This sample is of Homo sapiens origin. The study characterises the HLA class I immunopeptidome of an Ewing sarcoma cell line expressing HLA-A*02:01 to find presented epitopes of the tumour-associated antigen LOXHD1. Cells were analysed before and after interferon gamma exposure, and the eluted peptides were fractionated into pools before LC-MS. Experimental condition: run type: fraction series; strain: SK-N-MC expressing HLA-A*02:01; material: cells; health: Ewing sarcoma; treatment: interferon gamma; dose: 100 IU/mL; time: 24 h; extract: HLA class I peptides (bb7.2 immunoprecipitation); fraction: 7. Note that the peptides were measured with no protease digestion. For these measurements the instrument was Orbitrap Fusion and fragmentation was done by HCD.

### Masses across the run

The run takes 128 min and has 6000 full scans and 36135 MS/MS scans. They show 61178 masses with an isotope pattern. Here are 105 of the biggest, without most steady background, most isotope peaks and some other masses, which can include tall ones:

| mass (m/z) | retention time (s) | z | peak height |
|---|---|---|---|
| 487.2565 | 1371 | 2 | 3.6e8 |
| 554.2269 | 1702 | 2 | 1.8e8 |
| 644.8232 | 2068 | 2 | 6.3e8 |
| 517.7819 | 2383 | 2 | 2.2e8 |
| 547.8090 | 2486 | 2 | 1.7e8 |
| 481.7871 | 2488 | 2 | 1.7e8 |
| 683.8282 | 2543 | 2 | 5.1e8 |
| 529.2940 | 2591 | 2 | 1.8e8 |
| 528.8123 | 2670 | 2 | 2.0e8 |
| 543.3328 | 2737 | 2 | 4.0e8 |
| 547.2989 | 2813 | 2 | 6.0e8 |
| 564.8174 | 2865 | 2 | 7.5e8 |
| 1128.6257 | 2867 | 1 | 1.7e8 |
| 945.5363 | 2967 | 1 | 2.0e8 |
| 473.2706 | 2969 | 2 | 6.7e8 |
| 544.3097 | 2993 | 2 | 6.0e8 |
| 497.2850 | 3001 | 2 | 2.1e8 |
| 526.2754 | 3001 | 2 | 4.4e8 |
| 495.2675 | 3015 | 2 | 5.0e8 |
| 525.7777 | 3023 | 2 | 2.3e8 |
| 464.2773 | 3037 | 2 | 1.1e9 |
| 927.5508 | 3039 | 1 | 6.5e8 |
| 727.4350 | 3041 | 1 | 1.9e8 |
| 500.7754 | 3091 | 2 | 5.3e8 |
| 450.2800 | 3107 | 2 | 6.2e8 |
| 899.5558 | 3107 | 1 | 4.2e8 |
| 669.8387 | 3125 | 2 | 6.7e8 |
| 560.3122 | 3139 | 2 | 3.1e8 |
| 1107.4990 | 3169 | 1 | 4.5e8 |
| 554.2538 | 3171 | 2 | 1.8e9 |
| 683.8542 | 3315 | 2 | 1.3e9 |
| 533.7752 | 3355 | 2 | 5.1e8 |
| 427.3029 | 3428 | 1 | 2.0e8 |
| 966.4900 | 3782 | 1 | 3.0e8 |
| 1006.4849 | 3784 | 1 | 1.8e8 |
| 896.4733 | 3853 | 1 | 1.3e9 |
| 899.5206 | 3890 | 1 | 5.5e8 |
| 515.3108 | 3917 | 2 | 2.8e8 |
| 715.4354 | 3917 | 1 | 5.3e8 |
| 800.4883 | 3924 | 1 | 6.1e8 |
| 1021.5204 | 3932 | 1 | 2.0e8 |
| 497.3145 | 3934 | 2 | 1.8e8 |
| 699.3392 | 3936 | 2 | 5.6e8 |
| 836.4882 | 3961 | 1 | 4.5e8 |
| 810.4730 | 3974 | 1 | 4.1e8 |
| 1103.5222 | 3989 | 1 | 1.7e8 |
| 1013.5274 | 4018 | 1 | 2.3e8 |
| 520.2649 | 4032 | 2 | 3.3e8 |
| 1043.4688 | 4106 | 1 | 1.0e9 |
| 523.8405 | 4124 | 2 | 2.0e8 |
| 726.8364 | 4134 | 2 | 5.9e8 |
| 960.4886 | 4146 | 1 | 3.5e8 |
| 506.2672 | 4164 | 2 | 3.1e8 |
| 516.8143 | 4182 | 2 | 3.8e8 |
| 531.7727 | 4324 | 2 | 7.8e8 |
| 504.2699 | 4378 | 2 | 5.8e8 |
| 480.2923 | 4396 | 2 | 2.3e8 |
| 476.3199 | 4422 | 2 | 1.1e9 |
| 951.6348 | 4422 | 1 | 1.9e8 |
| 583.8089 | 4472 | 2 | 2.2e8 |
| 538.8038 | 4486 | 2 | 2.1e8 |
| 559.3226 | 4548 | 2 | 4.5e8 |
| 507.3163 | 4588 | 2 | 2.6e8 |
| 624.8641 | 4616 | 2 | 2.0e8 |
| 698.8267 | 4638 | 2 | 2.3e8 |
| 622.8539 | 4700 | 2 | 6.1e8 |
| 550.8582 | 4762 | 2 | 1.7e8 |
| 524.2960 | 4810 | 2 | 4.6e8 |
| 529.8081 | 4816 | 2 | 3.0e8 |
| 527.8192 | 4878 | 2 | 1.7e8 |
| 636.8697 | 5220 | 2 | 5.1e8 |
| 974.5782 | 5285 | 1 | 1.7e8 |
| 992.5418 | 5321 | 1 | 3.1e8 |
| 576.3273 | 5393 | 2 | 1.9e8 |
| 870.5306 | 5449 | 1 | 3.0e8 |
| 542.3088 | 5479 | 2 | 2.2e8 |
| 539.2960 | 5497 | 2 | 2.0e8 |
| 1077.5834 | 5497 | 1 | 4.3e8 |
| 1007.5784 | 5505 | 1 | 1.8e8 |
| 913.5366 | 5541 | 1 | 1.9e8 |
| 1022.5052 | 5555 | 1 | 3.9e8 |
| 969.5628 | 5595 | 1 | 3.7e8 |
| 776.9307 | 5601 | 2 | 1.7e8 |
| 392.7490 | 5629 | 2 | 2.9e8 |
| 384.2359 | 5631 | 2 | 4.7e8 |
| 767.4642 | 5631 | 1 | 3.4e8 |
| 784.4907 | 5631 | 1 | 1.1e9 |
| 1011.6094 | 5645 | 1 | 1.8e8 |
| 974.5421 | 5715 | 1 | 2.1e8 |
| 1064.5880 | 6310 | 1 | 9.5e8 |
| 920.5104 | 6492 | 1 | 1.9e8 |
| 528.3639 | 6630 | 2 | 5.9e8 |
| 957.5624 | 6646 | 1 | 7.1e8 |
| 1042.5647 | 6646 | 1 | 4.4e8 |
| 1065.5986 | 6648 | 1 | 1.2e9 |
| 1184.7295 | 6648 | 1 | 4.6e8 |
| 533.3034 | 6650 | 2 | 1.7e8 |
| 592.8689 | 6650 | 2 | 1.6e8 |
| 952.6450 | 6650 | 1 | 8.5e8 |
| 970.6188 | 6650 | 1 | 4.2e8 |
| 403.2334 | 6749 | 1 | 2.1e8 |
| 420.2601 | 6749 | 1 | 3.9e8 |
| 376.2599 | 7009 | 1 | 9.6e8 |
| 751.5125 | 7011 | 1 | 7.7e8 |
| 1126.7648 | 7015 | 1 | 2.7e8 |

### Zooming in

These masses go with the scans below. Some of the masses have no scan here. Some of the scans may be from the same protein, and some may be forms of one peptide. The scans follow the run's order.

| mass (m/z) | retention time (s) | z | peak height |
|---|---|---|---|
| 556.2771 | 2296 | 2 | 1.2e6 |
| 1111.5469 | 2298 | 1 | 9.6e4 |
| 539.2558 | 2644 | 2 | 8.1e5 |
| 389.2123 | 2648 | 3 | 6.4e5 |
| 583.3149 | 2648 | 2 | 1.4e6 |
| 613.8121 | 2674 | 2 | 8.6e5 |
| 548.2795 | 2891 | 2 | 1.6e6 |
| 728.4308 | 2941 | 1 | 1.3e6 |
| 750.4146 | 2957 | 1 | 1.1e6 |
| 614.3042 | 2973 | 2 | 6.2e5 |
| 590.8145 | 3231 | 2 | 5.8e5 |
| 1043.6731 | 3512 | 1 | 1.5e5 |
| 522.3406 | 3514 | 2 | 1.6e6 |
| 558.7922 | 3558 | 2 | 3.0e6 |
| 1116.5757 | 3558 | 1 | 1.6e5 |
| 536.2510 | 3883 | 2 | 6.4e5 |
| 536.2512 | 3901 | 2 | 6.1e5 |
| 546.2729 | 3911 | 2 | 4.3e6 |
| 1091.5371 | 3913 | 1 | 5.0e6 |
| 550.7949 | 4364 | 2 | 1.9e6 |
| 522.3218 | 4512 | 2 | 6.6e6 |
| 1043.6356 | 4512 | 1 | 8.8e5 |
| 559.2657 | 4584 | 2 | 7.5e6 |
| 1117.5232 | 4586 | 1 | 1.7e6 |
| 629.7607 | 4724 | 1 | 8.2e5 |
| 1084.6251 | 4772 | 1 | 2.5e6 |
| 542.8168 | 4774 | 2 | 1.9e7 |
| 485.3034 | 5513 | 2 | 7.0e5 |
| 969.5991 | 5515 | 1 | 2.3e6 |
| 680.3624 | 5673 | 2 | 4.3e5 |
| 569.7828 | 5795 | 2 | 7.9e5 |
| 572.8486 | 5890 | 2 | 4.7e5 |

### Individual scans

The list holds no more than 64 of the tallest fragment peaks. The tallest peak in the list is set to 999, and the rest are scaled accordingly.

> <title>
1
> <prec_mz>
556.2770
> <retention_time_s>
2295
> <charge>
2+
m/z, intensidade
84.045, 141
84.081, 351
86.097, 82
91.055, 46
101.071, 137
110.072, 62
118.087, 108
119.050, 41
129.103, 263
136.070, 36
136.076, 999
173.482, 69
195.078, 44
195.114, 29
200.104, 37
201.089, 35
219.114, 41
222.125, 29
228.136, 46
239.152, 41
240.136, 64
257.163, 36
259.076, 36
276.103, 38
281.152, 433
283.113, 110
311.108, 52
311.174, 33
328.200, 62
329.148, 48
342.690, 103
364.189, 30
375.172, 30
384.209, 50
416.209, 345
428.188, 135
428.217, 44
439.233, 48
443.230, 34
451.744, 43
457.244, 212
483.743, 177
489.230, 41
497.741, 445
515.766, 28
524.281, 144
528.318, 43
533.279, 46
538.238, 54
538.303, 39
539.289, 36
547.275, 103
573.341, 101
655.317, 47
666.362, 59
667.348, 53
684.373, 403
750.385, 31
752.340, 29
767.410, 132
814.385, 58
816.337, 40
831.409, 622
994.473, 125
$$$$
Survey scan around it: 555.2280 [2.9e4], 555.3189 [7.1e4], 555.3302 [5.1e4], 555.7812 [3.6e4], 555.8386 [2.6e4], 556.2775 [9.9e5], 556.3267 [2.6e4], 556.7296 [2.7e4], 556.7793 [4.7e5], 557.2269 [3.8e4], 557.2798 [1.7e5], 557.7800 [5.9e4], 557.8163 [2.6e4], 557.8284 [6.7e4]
Peptide call: KQAEVQM[Oxidation]YV - 99%
From: Procollagen galactosyltransferase 1 (COLGALT1, Q8NBJ5)
Matched peaks:
imm E-H2O 84.045
imm K-NH3 84.081
imm Q 101.071
y1 118.087
imm Y 136.076
int(QA) 200.104
int(AE) 201.089
int(VQ) 228.136
b2-H2O 239.152
b2-NH3 240.136
b2 257.163
int(QM[Oxidation]) 276.103
y2 281.152
int(M[Oxidation]Y-CO) 283.113
int(M[Oxidation]Y) 311.108
b3-NH3 311.174
b3 328.200
int(QAE) 329.148
b6++ 342.690
y3-CH4SO 364.189
int(VQM[Oxidation]) 375.172
b7++ 416.209
y3 428.188
int(QAEV) 428.217
b4-H2O 439.233
b4 457.244
b8-NH3++ 489.230
b8++ 497.741
p-CH4SO++ 524.281
y4-H2O 538.238
b5-H2O 538.303
b5-NH3 539.289
p-H2O++ 547.275
y5 655.317
b6-H2O 666.362
b6-NH3 667.348
b6 684.373
b7-CH4SO 767.410
b7-NH3 814.385
b7 831.409
b8 994.473

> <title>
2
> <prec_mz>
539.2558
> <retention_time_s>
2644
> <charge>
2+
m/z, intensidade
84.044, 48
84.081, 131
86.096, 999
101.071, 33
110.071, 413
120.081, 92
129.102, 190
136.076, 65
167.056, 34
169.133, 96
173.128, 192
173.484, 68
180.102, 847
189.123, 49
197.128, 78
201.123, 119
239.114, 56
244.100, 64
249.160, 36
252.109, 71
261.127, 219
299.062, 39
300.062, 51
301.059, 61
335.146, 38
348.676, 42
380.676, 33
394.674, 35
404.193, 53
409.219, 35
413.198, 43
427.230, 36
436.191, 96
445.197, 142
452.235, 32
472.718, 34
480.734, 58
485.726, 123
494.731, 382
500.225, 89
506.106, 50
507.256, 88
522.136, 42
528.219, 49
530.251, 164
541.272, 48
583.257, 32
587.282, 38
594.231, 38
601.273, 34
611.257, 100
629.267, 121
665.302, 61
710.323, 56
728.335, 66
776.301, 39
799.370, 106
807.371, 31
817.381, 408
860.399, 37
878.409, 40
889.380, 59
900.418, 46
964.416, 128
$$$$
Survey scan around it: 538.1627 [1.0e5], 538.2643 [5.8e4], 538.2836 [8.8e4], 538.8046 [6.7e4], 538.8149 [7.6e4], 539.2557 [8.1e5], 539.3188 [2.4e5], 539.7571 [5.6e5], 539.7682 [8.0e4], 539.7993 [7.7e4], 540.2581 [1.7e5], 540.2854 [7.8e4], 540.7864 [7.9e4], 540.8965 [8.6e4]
Peptide call: IM[Oxidation]FENHTVA - 99%
From: Nuclear protein localization protein 4 homolog (NPLOC4, Q8TAT6)
Matched peaks:
imm E-H2O 84.044
imm L/I 86.096
imm H 110.071
imm F 120.081
int(TV-CO) 173.128
y2 189.123
b2-CH4SO 197.128
int(TV) 201.123
int(HT) 239.114
int(NH) 252.109
b2 261.127
b6++ 394.674
y4-H2O 409.219
y4 427.230
b7-H2O++ 436.191
b7++ 445.197
b8-H2O++ 485.726
b8++ 494.731
p-CH4SO++ 507.256
int(FENH) 528.219
p-H2O++ 530.251
y5 541.272
b5-CH4SO 587.282
y7-H2O 799.370
y7 817.381
b7 889.380
y8-CH4SO 900.418
y8 964.416

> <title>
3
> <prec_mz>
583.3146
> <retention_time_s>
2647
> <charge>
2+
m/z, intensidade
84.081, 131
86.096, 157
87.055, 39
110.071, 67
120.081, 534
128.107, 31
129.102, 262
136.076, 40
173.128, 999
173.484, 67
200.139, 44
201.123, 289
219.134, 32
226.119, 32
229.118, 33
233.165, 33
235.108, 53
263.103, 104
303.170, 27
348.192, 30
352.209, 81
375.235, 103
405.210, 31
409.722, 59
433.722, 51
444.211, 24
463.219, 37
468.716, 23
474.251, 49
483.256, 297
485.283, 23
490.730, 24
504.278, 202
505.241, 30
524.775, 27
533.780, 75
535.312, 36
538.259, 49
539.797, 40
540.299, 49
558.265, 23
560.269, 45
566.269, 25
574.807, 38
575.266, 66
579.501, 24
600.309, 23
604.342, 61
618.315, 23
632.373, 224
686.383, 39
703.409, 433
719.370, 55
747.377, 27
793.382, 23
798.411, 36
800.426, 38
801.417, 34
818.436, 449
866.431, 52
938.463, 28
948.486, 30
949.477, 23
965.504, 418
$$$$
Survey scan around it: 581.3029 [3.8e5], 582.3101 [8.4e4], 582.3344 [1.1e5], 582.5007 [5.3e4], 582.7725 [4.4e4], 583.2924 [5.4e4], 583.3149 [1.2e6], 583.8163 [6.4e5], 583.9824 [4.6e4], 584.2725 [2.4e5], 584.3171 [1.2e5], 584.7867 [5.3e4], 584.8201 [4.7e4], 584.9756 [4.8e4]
Peptide call: SLFDAKERTV - 99%
From: Nuclear receptor subfamily 1 group D member 2 (NR1D2, Q14995)
Matched peaks:
imm K-NH3 84.081
imm L/I 86.096
imm F 120.081
a2 173.128
int(AK) 200.139
b2 201.123
y2 219.134
int(FD-CO) 235.108
int(FD) 263.103
b3 348.192
y6++ 352.209
y3 375.235
y7++ 409.722
int(DAKE) 444.211
b4 463.219
b8++ 474.251
y8++ 483.256
int(AKER) 485.283
y4 504.278
b9++ 524.775
y9++ 539.797
y9++ isotope 540.299
p-NH3++ 574.807
y5 632.373
y6-NH3 686.383
y6 703.409
y7-H2O 800.426
y7-NH3 801.417
y7 818.436
y8-NH3 948.486
y8 965.504

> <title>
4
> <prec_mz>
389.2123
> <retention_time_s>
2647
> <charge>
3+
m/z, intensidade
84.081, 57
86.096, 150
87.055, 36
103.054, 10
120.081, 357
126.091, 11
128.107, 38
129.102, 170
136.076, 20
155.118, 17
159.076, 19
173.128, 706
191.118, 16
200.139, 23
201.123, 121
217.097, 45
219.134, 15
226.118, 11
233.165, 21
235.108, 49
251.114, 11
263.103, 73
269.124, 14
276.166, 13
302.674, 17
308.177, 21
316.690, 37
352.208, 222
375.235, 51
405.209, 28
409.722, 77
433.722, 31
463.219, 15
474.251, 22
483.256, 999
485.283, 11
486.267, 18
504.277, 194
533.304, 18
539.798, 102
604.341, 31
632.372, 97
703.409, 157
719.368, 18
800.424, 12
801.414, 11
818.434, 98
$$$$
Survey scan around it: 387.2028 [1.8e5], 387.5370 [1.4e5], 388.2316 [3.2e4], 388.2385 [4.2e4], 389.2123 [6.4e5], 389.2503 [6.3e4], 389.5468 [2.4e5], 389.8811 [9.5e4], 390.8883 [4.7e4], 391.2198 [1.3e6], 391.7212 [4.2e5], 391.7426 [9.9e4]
The same neutral mass as scan 3, in a different charge state and at about the same time. Shared peaks include scan 3's y4, y5, y6, y6++, y7, y7++, y8++ and y9++.
Peptide call: SLFDAKERTV - 99%
From: Nuclear receptor subfamily 1 group D member 2 (NR1D2, Q14995)
Matched peaks:
imm K-NH3 84.081
imm L/I 86.096
imm F 120.081
a2 173.128
int(AK) 200.139
b2 201.123
y2 219.134
int(FD-CO) 235.108
int(FD) 263.103
y5-NH3++ 308.177
y5++ 316.690
y6++ 352.208
y3 375.235
y7++ 409.722
b4 463.219
b8++ 474.251
y8++ 483.256
int(AKER) 485.283
y4-H2O 486.267
y4 504.277
y9++ 539.798
y5 632.372
y6 703.409
y7-H2O 800.424
y7-NH3 801.414
y7 818.434

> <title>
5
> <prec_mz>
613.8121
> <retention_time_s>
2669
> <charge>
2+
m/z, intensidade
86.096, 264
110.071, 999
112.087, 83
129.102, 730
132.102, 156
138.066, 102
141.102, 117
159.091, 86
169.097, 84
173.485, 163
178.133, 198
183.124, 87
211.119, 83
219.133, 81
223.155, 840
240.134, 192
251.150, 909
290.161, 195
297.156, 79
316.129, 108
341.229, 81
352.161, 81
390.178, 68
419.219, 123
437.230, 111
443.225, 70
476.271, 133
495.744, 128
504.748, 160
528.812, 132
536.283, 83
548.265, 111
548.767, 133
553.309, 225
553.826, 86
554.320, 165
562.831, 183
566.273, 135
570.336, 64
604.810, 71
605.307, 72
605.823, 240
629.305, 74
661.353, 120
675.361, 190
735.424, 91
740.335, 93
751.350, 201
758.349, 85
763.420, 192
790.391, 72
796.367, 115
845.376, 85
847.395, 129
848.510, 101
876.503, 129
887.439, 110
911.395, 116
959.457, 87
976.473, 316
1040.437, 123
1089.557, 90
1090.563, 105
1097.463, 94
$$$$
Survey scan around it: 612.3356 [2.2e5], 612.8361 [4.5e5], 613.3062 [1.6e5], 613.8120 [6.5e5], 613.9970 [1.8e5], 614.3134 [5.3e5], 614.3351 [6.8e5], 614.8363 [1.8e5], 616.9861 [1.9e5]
Peptide call: HLWEGQKESL - 99%
From: Uncharacterized protein KIAA0232 (KIAA0232, Q92628)
Matched peaks:
imm L/I 86.096
imm H 110.071
y1 132.102
imm W 159.091
y2 219.133
a2 223.155
b2 251.150
int(WE) 316.129
b3-H2O 419.219
b3 437.230
int(EGQK) 443.225
y4 476.271
b8-H2O++ 495.744
b8++ 504.748
y9-H2O++ 536.283
b9++ 548.265
b9++ isotope 548.767
b4 566.273
p-H2O++ 604.810
p-H2O++ isotope 605.307
y6 661.353
b6 751.350
y7 790.391
y8-NH3 959.457
y8 976.473
y9 1089.557
y9 isotope 1090.563

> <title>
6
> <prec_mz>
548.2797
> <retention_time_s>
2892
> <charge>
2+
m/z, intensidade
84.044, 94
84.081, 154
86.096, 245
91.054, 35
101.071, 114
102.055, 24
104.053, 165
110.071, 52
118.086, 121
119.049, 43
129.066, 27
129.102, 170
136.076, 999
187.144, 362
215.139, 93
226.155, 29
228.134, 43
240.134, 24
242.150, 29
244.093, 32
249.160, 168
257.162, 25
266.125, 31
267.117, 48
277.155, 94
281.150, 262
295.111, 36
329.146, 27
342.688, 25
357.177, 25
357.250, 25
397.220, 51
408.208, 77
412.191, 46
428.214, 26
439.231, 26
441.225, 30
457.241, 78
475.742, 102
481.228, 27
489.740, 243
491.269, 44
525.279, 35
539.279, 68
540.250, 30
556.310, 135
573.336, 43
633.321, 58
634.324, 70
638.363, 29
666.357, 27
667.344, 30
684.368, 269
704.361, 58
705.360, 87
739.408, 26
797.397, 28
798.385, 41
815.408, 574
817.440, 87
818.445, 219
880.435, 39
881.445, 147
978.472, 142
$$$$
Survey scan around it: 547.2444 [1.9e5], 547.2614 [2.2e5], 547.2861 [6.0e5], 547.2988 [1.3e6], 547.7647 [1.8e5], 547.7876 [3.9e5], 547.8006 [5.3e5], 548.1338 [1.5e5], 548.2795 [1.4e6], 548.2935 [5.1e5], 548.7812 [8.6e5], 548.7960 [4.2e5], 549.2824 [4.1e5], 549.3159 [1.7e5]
Compared with scan 1, the neutral mass is about 15.99 Da lighter. The peaks in common include scan 1's b2, b4, b6, b6++, y1 and y2. Shifted by that mass, divided by the ion's charge: that scan's b7 to 815.408, b7++ to 408.208, b8 to 978.472, b8++ to 489.740, y3 to 412.191.
Peptide call: KQAEVQMYV - 99%
From: Procollagen galactosyltransferase 1 (COLGALT1, Q8NBJ5)
Matched peaks:
imm E-H2O 84.044
imm K-NH3 84.081
imm Q 101.071
imm E 102.055
imm M 104.053
y1 118.086
imm Y 136.076
int(VQ) 228.134
b2-NH3 240.134
b2 257.162
int(MY-CO) 267.117
y2 281.150
int(MY) 295.111
int(QAE) 329.146
b6++ 342.688
int(EVQ) 357.177
b7++ 408.208
y3 412.191
int(QAEV) 428.214
b4-H2O 439.231
b4 457.241
b8-NH3++ 481.228
b8++ 489.740
p-H2O++ 539.279
y4 540.250
b5 556.310
b6-H2O 666.357
b6-NH3 667.344
b6 684.368
b7-H2O 797.397
b7-NH3 798.385
b7 815.408
b8 978.472
Likely also present: TLNEIQHQL [z=2] - b2 215.139, y3 397.220, y4 525.279, y5 638.363, y7 881.445

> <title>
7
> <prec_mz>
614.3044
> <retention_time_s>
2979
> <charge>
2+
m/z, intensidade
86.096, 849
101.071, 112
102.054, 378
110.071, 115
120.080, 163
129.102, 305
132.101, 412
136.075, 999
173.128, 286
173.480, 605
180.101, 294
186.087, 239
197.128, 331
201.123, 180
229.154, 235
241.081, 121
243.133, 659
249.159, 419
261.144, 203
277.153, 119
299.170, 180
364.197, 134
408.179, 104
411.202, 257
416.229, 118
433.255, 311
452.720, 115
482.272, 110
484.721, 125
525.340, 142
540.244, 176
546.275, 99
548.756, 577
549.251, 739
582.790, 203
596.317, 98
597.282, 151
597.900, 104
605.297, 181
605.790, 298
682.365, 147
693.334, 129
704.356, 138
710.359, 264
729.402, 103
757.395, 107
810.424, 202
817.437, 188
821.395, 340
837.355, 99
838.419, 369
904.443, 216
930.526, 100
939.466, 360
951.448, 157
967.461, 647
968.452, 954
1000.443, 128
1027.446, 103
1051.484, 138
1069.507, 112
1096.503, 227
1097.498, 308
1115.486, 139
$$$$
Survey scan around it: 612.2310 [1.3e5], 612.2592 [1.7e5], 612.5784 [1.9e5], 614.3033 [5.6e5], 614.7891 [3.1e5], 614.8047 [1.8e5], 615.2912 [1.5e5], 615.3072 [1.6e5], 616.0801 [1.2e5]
Peptide call: YLRYNQEEL - 99%
From: Nuclear receptor coactivator 2 (NCOA2, Q15596)
Matched peaks:
imm L/I 86.096
imm Q 101.071
imm E 102.054
y1 132.101
imm Y 136.075
y2-H2O 243.133
a2 249.159
y2 261.144
b2 277.153
b6-NH3++ 411.202
b3-NH3 416.229
b3 433.255
b8-NH3++ 540.244
b8++ 548.756
b4 596.317
p-H2O++ 605.297
p-NH3++ 605.790
a5 682.365
b5-NH3 693.334
b5 710.359
a6 810.424
b6-NH3 821.395
b6 838.419
a7 939.466
y7 951.448
b7 967.461
b8 1096.503
b8 isotope 1097.498

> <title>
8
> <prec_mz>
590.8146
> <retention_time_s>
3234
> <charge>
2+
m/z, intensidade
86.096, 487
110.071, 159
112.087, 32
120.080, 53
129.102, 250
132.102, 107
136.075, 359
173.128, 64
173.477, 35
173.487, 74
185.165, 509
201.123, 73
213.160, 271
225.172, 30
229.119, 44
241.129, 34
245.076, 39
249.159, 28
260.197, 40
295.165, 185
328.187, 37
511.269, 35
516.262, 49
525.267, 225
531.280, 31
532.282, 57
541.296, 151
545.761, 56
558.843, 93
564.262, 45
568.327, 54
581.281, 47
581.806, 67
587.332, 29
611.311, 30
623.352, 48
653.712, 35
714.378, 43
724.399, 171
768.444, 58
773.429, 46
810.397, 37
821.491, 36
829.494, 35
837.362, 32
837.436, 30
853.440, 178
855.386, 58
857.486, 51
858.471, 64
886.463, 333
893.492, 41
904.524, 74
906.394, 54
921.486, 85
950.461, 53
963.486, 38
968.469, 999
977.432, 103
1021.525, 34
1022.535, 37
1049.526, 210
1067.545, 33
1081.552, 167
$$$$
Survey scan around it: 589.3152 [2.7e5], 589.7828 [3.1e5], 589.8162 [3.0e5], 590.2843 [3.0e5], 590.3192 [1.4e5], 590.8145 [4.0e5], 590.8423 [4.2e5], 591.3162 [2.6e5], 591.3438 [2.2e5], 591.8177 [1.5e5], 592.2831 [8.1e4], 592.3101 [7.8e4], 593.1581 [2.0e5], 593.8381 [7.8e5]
Peptide call: VLDETRTAYI - 99%
From: Activating signal cointegrator 1 complex subunit 2 (ASCC2, Q9H1I8)
Matched peaks:
imm L/I 86.096
imm R-NH3 112.087
y1 132.102
imm Y 136.075
a2 185.165
int(LD-CO) 201.123
b2 213.160
int(LD) 229.119
int(DE) 245.076
y2 295.165
b3 328.187
b9-H2O++ 516.262
b9++ 525.267
p-H2O++ 581.806
y5 623.352
b6 714.378
y6 724.399
y7 853.440
a8 858.471
b8 886.463
y8-H2O 950.461
y8 968.469
a9 1021.525
a9 isotope 1022.535
b9 1049.526
y9 1081.552

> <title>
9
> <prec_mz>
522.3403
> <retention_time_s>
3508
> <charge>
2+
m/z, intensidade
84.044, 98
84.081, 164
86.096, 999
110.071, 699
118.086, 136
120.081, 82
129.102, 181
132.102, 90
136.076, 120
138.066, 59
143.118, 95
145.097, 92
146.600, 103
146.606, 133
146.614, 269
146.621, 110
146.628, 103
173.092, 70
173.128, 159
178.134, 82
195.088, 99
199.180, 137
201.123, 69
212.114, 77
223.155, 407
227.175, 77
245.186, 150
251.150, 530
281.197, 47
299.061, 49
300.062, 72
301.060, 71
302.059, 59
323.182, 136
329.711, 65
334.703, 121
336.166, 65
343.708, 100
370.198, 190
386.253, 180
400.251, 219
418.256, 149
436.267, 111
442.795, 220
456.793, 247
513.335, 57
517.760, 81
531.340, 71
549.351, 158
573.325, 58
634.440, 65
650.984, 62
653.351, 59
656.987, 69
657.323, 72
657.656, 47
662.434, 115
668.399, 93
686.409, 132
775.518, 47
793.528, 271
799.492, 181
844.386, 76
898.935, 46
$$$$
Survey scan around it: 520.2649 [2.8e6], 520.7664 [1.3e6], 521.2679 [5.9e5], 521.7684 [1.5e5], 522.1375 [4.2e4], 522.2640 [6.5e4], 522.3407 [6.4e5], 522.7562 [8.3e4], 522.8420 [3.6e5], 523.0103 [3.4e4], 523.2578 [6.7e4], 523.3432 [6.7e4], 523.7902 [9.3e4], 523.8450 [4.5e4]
Peptide call: HLHGKLILL - 99%
From: WD repeat-containing protein 43 (WDR43, Q15061)
Matched peaks:
imm K-NH3 84.081
imm L/I 86.096
imm H 110.071
y1 132.102
int(HG) 195.088
a2 223.155
y2-H2O 227.175
y2 245.186
b2 251.150
int(HGK) 323.182
b6-H2O++ 334.703
b6++ 343.708
b3-H2O 370.198
b7++ 400.251
int(LHGK) 436.267
b8++ 456.793
p-H2O++ 513.335
b5 573.325
b6-H2O 668.399
b6 686.409
y7 793.528
b7 799.492

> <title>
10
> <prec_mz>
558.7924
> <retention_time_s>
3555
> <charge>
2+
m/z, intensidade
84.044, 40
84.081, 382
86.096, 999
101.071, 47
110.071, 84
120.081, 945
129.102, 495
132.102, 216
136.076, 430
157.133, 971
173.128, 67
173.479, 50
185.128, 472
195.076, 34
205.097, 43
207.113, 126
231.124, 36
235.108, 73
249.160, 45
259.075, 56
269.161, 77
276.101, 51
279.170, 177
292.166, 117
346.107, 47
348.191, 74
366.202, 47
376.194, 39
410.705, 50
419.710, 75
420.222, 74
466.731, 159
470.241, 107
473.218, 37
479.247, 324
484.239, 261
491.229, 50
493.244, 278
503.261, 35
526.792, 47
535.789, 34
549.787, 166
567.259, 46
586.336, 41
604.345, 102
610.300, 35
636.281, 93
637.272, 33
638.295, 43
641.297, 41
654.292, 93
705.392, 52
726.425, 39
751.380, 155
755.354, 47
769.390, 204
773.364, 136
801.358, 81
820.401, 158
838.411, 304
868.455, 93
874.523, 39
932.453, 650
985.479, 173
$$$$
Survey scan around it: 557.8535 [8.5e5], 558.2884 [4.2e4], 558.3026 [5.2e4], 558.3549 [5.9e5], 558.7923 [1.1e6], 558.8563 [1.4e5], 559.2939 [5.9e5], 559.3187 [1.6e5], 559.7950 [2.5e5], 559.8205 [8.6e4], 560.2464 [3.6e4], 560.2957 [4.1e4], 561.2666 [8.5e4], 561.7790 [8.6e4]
Peptide call: ALYKQM[Oxidation]SFL - 99%
From: Ribosome quality control complex subunit TCF25 (TCF25, Q9BQ70)
Matched peaks:
imm Q-NH3 84.044
imm K-NH3 84.081
imm L/I 86.096
imm Q 101.071
imm F 120.081
y1 132.102
imm Y 136.076
a2 157.133
b2 185.128
int(SF-CO) 207.113
int(SF) 235.108
int(QM[Oxidation]) 276.101
y2 279.170
int(YK) 292.166
b3 348.191
y3 366.202
b6++ 376.194
b7-H2O++ 410.705
b7++ 419.710
int(YKQ) 420.222
y7++ 466.731
b8-H2O++ 484.239
int(KQM[Oxidation]S) 491.229
b8++ 493.244
p-CH4SO++ 526.792
p-H2O++ 549.787
int(YKQM[Oxidation]) 567.259
b5-H2O 586.336
b5 604.345
y5 641.297
y6-CH4SO 705.392
b6 751.380
y6 769.390
b7-H2O 820.401
b7 838.411
y7-CH4SO 868.455
y7 932.453
b8 985.479

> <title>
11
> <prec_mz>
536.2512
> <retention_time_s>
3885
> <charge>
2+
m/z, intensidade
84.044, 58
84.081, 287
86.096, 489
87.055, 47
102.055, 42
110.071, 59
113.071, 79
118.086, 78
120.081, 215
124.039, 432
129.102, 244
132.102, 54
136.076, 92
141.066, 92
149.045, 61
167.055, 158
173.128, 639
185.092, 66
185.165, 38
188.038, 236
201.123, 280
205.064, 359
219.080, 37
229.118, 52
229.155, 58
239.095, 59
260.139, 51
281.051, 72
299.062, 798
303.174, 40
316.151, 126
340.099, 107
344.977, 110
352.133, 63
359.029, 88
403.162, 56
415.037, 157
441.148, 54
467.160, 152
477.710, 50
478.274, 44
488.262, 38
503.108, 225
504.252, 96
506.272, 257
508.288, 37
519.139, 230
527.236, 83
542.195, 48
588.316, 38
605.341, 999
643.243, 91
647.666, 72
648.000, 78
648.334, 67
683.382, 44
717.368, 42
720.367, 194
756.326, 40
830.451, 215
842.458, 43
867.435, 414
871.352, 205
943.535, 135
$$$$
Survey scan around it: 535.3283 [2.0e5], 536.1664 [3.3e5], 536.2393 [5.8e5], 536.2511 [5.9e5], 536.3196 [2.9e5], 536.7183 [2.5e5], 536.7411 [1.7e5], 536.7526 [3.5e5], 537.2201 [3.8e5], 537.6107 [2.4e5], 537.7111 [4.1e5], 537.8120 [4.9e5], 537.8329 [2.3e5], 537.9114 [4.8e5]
Peptide call: GM[Oxidation]FDPSFRV - 99%
From: NEDD4-binding protein 1 (N4BP1, O75113)
Matched peaks:
y1 118.086
imm F 120.081
b2-CH4SO 141.066
b2 205.064
y5++ 303.174
b3 352.133
b4-CH4SO 403.162
b4 467.160
b8++ 477.710
int(PSFR) 488.262
p-CH4SO++ 504.252
y4 508.288
y5-NH3 588.316
y5 605.341
y6 720.367
y7 867.435

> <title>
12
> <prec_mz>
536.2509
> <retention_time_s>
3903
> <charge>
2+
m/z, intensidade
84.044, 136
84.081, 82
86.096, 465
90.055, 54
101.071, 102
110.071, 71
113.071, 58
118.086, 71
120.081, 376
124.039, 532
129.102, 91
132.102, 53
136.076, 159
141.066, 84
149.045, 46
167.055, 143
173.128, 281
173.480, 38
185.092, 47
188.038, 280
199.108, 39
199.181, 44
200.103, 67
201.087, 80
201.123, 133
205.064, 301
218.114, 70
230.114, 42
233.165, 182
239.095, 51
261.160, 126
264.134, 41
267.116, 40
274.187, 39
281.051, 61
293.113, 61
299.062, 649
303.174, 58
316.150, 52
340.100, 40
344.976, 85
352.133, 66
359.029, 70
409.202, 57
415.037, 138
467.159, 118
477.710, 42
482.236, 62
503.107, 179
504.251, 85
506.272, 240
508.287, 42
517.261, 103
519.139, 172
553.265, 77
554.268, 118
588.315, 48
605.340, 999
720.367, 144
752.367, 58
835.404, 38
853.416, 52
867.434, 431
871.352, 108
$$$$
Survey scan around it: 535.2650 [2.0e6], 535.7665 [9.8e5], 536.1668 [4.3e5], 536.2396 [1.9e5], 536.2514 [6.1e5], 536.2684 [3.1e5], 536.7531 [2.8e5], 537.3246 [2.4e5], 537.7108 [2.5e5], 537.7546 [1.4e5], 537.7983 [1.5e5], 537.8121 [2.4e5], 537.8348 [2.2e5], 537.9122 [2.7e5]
The same precursor as scan 11 and at about the same time. Recurring here: scan 11's b4, b8++, y1, y4, y5, y5++, y6 and y7.
Peptide call: GM[Oxidation]FDPSFRV - 99%
From: NEDD4-binding protein 1 (N4BP1, O75113)
Matched peaks:
y1 118.086
imm F 120.081
b2-CH4SO 141.066
b2 205.064
y2 274.187
y5++ 303.174
b3 352.133
b4 467.159
b8++ 477.710
p-CH4SO++ 504.251
y4 508.287
y5-NH3 588.315
y5 605.340
y6 720.367
y7 867.434

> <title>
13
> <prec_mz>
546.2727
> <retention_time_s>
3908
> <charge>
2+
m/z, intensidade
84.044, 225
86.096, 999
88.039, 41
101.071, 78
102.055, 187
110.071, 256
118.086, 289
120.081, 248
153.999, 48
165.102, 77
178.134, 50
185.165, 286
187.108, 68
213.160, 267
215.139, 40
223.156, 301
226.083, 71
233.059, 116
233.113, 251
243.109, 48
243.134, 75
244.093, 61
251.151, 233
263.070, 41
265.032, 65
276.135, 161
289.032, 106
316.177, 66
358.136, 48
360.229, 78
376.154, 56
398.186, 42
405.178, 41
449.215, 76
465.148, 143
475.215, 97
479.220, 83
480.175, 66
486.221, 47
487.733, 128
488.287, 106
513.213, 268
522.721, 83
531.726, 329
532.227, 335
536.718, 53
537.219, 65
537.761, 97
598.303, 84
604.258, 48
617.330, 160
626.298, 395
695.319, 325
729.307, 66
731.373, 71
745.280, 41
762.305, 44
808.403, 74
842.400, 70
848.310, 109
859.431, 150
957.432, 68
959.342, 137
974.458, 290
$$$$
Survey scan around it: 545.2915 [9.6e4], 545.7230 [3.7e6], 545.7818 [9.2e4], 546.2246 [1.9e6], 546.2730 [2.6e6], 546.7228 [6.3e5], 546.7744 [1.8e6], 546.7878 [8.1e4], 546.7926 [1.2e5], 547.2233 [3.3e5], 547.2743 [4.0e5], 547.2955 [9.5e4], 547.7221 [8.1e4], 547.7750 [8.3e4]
Peptide call: VLFQENQDV - 99%
From: Vacuolar protein sorting-associated protein 53 homolog (VPS53, Q5VIR6)
Matched peaks:
imm E-H2O 84.044
imm L/I 86.096
imm D 88.039
imm Q 101.071
imm E 102.055
y1 118.086
imm F 120.081
a2 185.165
b2 213.160
y2 233.113
int(NQD) 358.136
b3 360.229
int(FQE) 405.178
y4 475.215
b4 488.287
p-NH3++ 537.761
y5 604.258
b5 617.330
b6 731.373
b7-NH3 842.400
b7 859.431
b8-NH3 957.432
b8 974.458

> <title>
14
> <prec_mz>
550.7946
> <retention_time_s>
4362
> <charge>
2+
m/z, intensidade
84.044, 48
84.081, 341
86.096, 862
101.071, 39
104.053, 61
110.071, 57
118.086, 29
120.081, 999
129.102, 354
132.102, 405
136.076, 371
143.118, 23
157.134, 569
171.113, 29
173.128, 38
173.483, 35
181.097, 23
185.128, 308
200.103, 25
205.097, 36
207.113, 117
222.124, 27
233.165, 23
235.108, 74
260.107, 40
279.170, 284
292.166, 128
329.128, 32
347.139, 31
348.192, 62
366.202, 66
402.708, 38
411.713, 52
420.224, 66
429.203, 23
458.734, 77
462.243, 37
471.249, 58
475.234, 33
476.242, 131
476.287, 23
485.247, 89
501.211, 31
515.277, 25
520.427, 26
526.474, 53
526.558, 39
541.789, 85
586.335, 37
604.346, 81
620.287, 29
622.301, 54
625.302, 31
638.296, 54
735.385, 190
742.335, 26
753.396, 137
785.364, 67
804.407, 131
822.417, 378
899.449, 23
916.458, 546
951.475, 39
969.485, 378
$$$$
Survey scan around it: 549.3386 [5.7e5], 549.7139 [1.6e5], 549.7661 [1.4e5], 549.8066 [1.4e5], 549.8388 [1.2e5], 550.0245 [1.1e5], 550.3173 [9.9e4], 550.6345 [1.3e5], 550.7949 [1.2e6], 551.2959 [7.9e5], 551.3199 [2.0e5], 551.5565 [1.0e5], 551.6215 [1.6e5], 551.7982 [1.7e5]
Relative to scan 10, the neutral mass is about 16.00 Da lighter. The peaks in common include scan 10's b2, b3, b5, y1, y2 and y3. Shifted by that mass, divided by the ion's charge: that scan's b6 to 735.385, b7 to 822.417, b7++ to 411.713, b8 to 969.485, b8++ to 485.247.
Peptide call: ALYKQMSFL - 99%
From: Ribosome quality control complex subunit TCF25 (TCF25, Q9BQ70)
Matched peaks:
imm Q-NH3 84.044
imm K-NH3 84.081
imm L/I 86.096
imm Q 101.071
imm M 104.053
imm F 120.081
y1 132.102
imm Y 136.076
a2 157.134
b2 185.128
int(SF-CO) 207.113
int(SF) 235.108
int(QM) 260.107
y2 279.170
int(YK) 292.166
int(QMS-H2O) 329.128
int(QMS) 347.139
b3 348.192
y3 366.202
b7-H2O++ 402.708
b7++ 411.713
int(YKQ) 420.224
y7++ 458.734
int(KQMS) 475.234
b8-H2O++ 476.242
b4 476.287
b8++ 485.247
y8++ 515.277
p-H2O++ 541.789
b5-H2O 586.335
b5 604.346
y5 625.302
b6 735.385
y6 753.396
b7-H2O 804.407
b7 822.417
y7 916.458
b8-H2O 951.475
b8 969.485

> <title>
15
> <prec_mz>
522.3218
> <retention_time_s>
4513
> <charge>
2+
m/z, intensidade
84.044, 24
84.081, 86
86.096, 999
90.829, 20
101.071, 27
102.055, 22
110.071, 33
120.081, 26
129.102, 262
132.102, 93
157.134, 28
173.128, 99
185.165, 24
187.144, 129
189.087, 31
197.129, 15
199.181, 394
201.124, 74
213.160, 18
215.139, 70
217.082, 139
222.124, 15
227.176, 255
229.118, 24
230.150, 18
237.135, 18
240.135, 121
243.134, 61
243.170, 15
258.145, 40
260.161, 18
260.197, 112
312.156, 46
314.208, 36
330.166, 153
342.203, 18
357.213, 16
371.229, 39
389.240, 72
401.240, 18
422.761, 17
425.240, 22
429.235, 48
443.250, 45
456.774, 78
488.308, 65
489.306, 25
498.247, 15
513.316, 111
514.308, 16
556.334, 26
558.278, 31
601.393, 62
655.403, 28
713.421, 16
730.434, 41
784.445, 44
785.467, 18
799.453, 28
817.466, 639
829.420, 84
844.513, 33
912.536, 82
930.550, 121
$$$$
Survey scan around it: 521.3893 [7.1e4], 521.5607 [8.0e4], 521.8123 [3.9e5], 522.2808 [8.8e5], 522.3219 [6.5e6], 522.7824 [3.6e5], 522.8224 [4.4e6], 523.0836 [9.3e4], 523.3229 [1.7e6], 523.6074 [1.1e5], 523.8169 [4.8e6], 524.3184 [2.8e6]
Peptide call: ILSELVEKI - 99%
From: Ras GTPase-activating protein 1 (RASA1, P20936)
Matched peaks:
imm E-H2O 84.044
imm K-NH3 84.081
imm L/I 86.096
imm E 102.055
y1 132.102
int(LS-CO) 173.128
int(LV-CO) 185.165
int(SE-CO) 189.087
a2 199.181
int(LS) 201.124
int(LV) 213.160
int(EL-CO) 215.139
int(SE) 217.082
b2 227.176
int(VE) 229.118
int(EK-CO) 230.150
int(EK-H2O) 240.135
int(EL) 243.134
y2-NH3 243.170
int(EK) 258.145
y2 260.197
int(LSE-H2O) 312.156
b3 314.208
int(LSE) 330.166
int(ELV) 342.203
int(VEK) 357.213
y3-H2O 371.229
y3 389.240
b4-H2O 425.240
int(SELV) 429.235
b4 443.250
b8++ 456.774
y4 488.308
p-H2O++ 513.316
b5 556.334
y5 601.393
b6 655.403
y6 730.434
b7 784.445
y7-H2O 799.453
y7 817.466
b8 912.536
y8 930.550

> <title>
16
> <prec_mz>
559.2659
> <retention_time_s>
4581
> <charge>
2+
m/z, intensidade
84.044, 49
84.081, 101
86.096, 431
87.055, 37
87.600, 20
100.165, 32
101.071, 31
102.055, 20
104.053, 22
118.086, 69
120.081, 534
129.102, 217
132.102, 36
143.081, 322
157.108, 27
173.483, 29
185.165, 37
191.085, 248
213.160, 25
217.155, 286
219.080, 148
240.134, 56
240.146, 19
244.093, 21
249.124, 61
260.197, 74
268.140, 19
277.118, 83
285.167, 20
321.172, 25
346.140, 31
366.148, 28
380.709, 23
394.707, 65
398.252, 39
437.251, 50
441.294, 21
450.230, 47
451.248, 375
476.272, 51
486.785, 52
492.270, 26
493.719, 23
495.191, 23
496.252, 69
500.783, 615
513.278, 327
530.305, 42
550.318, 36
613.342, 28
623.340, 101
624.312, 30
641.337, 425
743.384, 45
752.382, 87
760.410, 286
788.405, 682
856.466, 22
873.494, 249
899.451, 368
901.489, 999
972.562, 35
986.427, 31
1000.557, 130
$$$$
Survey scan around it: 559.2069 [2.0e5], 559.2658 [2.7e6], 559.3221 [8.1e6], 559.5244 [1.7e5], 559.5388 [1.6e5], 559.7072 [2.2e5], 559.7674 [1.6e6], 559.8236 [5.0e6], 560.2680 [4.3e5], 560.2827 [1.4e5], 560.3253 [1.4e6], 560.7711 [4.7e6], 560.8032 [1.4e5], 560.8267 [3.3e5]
Peptide call: SMFEFSEKL - 99%
From: Nuclear receptor subfamily 1 group D member 2 (NR1D2, Q14995)
Matched peaks:
imm E-H2O 84.044
imm K-NH3 84.081
imm L/I 86.096
imm E 102.055
imm M 104.053
imm F 120.081
y1 132.102
a2 191.085
b2 219.080
y2 260.197
b3 366.148
y7++ 450.230
y4 476.272
b8++ 493.719
b4 495.191
y5 623.340
y6 752.382
y7 899.451
b8 986.427
Likely also present: RQIDQFLVV [z=2] - y1 118.086, y2 217.155, b2 285.167, b3 398.252, b4 513.278, b5 641.337, b6 788.405, b7 901.489, b8 1000.557

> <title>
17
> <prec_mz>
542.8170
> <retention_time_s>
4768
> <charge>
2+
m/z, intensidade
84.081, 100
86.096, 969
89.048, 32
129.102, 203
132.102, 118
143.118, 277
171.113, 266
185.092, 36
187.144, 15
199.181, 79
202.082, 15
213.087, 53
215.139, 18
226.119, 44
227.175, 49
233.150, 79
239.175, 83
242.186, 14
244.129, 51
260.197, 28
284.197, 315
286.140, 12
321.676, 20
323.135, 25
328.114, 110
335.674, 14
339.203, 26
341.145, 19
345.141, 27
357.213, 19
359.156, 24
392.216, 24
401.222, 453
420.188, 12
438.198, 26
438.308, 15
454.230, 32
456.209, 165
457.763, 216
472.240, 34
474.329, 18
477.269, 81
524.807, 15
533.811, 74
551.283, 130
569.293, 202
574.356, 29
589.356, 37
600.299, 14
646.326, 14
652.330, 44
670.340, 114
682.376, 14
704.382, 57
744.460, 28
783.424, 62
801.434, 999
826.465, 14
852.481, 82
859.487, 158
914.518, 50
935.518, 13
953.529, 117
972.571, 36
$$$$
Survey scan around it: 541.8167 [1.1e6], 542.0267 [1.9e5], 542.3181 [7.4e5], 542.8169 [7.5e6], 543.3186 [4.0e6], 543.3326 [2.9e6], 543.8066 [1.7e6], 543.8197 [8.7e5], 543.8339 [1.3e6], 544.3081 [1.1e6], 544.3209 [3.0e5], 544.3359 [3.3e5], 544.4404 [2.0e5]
Peptide call: GLLPDDKLTL - 99%
From: Speckle-type POZ protein-like (SPOPL, Q6IQ16) (or a close relative)
Matched peaks:
imm K-NH3 84.081
imm L/I 86.096
y1 132.102
a2 143.118
b2 171.113
int(PD-CO) 185.092
int(PD) 213.087
y2-H2O 215.139
y2 233.150
int(KL) 242.186
int(DK) 244.129
b3 284.197
int(PDD) 328.114
int(DKL) 357.213
int(DDK) 359.156
y7-H2O++ 392.216
y7++ 401.222
int(PDDK) 456.209
y8++ 457.763
int(DDKL) 472.240
y4 474.329
b9++ 477.269
p-H2O++ 533.811
int(PDDKL) 569.293
y5 589.356
int(PDDKLT) 670.340
y6 704.382
y7-H2O 783.424
y7 801.434
b8 852.481
y8 914.518
b9-H2O 935.518
b9 953.529
Likely also present: ILDGISNIKL [z=2] - b2 227.175, y2 260.197, y5 574.356, y7 744.460, b8 826.465, y8 859.487, y9 972.571

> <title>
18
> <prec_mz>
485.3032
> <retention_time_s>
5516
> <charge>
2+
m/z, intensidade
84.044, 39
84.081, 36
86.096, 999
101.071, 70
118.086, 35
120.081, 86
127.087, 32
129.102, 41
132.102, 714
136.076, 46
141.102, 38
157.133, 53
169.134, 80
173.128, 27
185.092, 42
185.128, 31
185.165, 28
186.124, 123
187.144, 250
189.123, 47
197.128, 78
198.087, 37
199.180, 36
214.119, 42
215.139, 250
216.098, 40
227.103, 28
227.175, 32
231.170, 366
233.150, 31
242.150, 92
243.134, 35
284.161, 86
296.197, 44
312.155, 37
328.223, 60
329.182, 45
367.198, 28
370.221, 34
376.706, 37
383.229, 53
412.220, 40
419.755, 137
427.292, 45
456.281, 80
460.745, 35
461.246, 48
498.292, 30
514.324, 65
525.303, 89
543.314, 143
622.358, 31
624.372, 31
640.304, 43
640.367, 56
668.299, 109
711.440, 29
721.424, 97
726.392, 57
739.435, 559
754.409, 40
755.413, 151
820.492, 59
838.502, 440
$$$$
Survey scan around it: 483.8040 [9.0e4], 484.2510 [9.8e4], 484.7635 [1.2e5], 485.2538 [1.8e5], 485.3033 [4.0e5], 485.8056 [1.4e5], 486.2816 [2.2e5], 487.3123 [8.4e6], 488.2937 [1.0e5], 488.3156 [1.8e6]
Peptide call: TLLQSPVVL - 99%
From: Fanconi anemia core complex-associated protein 100 (FAAP100, Q0VG06)
Matched peaks:
imm Q-NH3 84.044
imm L/I 86.096
imm Q 101.071
y1 132.102
int(SP) 185.092
a2 187.144
b2-H2O 197.128
int(QS-H2O) 198.087
int(LL-CO) 199.180
b2 215.139
int(QS) 216.098
int(LL) 227.175
y2 231.170
int(LQ) 242.150
int(SPV) 284.161
int(PVV) 296.197
b3 328.223
int(LQS) 329.182
int(SPVV) 383.229
int(QSPV) 412.220
y4 427.292
b4 456.281
y5 514.324
b5-H2O 525.303
b5 543.314
b6-H2O 622.358
y6-H2O 624.372
b6 640.367
a7 711.440
b7-H2O 721.424
b7 739.435
b8-H2O 820.492
b8 838.502

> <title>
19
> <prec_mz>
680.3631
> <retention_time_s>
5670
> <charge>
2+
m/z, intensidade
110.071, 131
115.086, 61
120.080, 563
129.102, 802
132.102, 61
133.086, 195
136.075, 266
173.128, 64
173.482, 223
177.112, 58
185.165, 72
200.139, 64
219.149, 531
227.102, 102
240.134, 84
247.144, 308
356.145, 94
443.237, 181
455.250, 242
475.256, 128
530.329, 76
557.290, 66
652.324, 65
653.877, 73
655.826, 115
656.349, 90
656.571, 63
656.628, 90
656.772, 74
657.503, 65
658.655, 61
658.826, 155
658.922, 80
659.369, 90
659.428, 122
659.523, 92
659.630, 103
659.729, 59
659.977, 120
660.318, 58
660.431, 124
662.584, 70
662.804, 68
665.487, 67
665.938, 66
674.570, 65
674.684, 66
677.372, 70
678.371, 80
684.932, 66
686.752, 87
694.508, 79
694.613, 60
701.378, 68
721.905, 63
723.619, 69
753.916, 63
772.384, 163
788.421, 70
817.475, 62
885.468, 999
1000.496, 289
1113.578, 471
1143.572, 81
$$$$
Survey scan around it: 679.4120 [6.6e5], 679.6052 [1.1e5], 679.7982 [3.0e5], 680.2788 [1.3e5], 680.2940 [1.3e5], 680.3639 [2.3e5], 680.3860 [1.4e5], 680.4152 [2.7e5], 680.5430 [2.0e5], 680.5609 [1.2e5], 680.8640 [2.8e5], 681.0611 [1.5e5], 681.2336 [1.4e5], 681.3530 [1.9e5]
Peptide call: FVLDPEELERL - 99%
From: Myomesin-2 (MYOM2, P54296)
Matched peaks:
imm F 120.080
y1 132.102
a2 219.149
int(PE) 227.102
b2 247.144
int(PEE) 356.145
y7++ 443.237
b4 475.256
y4 530.329
y9++ 557.290
y5 659.369
y6 788.421
y7 885.468
y8 1000.496
y9 1113.578

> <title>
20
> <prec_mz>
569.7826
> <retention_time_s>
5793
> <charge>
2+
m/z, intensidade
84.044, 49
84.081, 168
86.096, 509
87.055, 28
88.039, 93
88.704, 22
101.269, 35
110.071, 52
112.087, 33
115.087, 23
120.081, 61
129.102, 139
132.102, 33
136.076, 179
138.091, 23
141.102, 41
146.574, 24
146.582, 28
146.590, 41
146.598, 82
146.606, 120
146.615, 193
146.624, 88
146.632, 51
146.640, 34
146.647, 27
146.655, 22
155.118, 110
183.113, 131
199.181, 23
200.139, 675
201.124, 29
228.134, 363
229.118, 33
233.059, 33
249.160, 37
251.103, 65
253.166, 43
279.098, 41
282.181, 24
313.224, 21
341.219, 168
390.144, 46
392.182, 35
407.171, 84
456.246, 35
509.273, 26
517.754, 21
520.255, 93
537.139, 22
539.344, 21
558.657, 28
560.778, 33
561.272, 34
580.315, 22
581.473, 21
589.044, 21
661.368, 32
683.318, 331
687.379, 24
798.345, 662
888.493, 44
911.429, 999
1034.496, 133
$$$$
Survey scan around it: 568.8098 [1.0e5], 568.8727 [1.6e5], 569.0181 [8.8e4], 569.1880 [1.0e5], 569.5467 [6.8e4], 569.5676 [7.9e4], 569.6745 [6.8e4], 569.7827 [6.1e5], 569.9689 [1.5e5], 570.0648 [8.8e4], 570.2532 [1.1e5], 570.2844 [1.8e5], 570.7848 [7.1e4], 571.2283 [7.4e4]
Peptide call: NLLDYLREC - 99%
From: Tyrosine-protein kinase ABL1 (ABL1, P00519) (or a close relative)
Matched peaks:
imm E-H2O 84.044
imm L/I 86.096
a1 87.055
imm D 88.039
imm R-NH3 112.087
imm Y 136.076
a2 200.139
int(LD-CO) 201.124
b2 228.134
int(LD) 229.118
y2-H2O 233.059
int(DY-CO) 251.103
int(DY) 279.098
a3 313.224
b3 341.219
y3-NH3 390.144
int(LDY) 392.182
y3 407.171
b4 456.246
b8++ 509.273
y4 520.255
p-H2O++ 560.778
p-NH3++ 561.272
y5 683.318
y6 798.345
b7 888.493
y7 911.429

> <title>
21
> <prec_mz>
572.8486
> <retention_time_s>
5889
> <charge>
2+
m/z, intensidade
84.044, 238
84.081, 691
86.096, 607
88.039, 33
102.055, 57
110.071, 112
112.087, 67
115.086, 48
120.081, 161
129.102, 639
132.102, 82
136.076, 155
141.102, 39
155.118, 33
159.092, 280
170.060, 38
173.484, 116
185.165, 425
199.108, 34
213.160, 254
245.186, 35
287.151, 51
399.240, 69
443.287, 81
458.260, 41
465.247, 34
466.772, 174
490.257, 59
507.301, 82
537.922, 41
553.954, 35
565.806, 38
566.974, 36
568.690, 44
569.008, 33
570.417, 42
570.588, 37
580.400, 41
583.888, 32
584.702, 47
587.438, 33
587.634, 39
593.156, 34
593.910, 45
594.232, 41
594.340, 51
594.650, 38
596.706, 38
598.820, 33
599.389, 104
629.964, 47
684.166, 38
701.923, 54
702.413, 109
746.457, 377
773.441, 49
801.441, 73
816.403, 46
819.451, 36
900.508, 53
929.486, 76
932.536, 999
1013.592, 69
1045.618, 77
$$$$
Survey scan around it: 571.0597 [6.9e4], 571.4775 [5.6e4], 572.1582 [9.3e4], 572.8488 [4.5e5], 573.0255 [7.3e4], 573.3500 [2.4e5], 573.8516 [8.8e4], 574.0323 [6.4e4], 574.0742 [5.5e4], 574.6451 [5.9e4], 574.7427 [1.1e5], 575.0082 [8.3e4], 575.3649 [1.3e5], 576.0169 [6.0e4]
Peptide call: VLWFRPTLL - 99%
From: Interleukin-1 receptor accessory protein (IL1RAP, Q9NPH3)
Matched peaks:
imm L/I 86.096
imm R-NH3 112.087
imm F 120.081
y1 132.102
imm W 159.092
a2 185.165
int(PT) 199.108
b2 213.160
y2 245.186
b3 399.240
y4 443.287
y7-NH3++ 458.260
y7++ 466.772
int(WFR) 490.257
b8++ 507.301
y5 599.389
b5 702.413
y6 746.457
b7 900.508
y7 932.536
b8 1013.592
y8 1045.618

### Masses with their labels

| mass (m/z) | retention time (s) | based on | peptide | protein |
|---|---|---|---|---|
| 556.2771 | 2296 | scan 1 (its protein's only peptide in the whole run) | KQAEVQM[Oxidation]YV | COLGALT1 (rests on one peptide) |
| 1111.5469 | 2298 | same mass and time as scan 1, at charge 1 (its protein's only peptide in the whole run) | KQAEVQM[Oxidation]YV | COLGALT1 (rests on one peptide) |
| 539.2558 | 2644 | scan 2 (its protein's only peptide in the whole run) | IM[Oxidation]FENHTVA | NPLOC4 (rests on one peptide) |
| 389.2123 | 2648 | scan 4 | SLFDAKERTV | NR1D2 |
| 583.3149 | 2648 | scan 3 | SLFDAKERTV | NR1D2 |
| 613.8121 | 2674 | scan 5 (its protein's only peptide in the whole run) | HLWEGQKESL | KIAA0232 (rests on one peptide) |
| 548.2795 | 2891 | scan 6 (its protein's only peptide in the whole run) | KQAEVQMYV | COLGALT1 (rests on one peptide) |
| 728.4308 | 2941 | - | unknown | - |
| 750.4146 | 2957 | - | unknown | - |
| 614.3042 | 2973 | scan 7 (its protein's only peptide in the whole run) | YLRYNQEEL | NCOA2 (rests on one peptide) |
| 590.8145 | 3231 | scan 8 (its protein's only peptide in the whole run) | VLDETRTAYI | ASCC2 (rests on one peptide) |
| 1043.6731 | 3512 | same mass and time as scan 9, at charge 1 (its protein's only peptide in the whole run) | HLHGKLILL | WDR43 (rests on one peptide) |
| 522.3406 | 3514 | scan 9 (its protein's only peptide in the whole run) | HLHGKLILL | WDR43 (rests on one peptide) |
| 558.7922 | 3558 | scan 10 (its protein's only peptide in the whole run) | ALYKQM[Oxidation]SFL | TCF25 (rests on one peptide) |
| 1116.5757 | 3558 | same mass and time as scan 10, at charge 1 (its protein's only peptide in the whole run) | ALYKQM[Oxidation]SFL | TCF25 (rests on one peptide) |
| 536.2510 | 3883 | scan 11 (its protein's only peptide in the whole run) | GM[Oxidation]FDPSFRV | N4BP1 (rests on one peptide) |
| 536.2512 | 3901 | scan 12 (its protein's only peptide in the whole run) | GM[Oxidation]FDPSFRV | N4BP1 (rests on one peptide) |
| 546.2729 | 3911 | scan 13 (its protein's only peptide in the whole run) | VLFQENQDV | VPS53 (rests on one peptide) |
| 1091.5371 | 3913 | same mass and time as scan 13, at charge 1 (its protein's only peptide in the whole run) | VLFQENQDV | VPS53 (rests on one peptide) |
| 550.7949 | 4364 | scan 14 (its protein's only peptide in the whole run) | ALYKQMSFL | TCF25 (rests on one peptide) |
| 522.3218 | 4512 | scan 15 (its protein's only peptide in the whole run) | ILSELVEKI | RASA1 (rests on one peptide) |
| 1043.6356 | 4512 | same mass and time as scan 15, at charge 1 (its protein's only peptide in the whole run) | ILSELVEKI | RASA1 (rests on one peptide) |
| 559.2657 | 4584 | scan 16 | SMFEFSEKL | NR1D2 |
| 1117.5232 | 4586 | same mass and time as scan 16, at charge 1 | SMFEFSEKL | NR1D2 |
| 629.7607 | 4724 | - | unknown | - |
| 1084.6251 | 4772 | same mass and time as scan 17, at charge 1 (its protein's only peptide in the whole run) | GLLPDDKLTL | SPOPL (or a close relative) (rests on one peptide) |
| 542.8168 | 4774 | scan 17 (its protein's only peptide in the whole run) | GLLPDDKLTL | SPOPL (or a close relative) (rests on one peptide) |
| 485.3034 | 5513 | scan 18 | TLLQSPVVL | FAAP100 |
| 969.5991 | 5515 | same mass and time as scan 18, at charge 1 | TLLQSPVVL | FAAP100 |
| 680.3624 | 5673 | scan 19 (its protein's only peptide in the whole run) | FVLDPEELERL | MYOM2 (rests on one peptide) |
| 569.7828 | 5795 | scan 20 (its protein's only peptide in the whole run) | NLLDYLREC | ABL1 (or a close relative) (rests on one peptide) |
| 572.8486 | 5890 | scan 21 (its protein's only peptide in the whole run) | VLWFRPTLL | IL1RAP (rests on one peptide) |

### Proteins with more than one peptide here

- Scans 3, 4 and 16: 2 peptides of Nuclear receptor subfamily 1 group D member 2 (NR1D2, Q14995). These scans cover residues 452-461 and 485-493 of its 579 residues.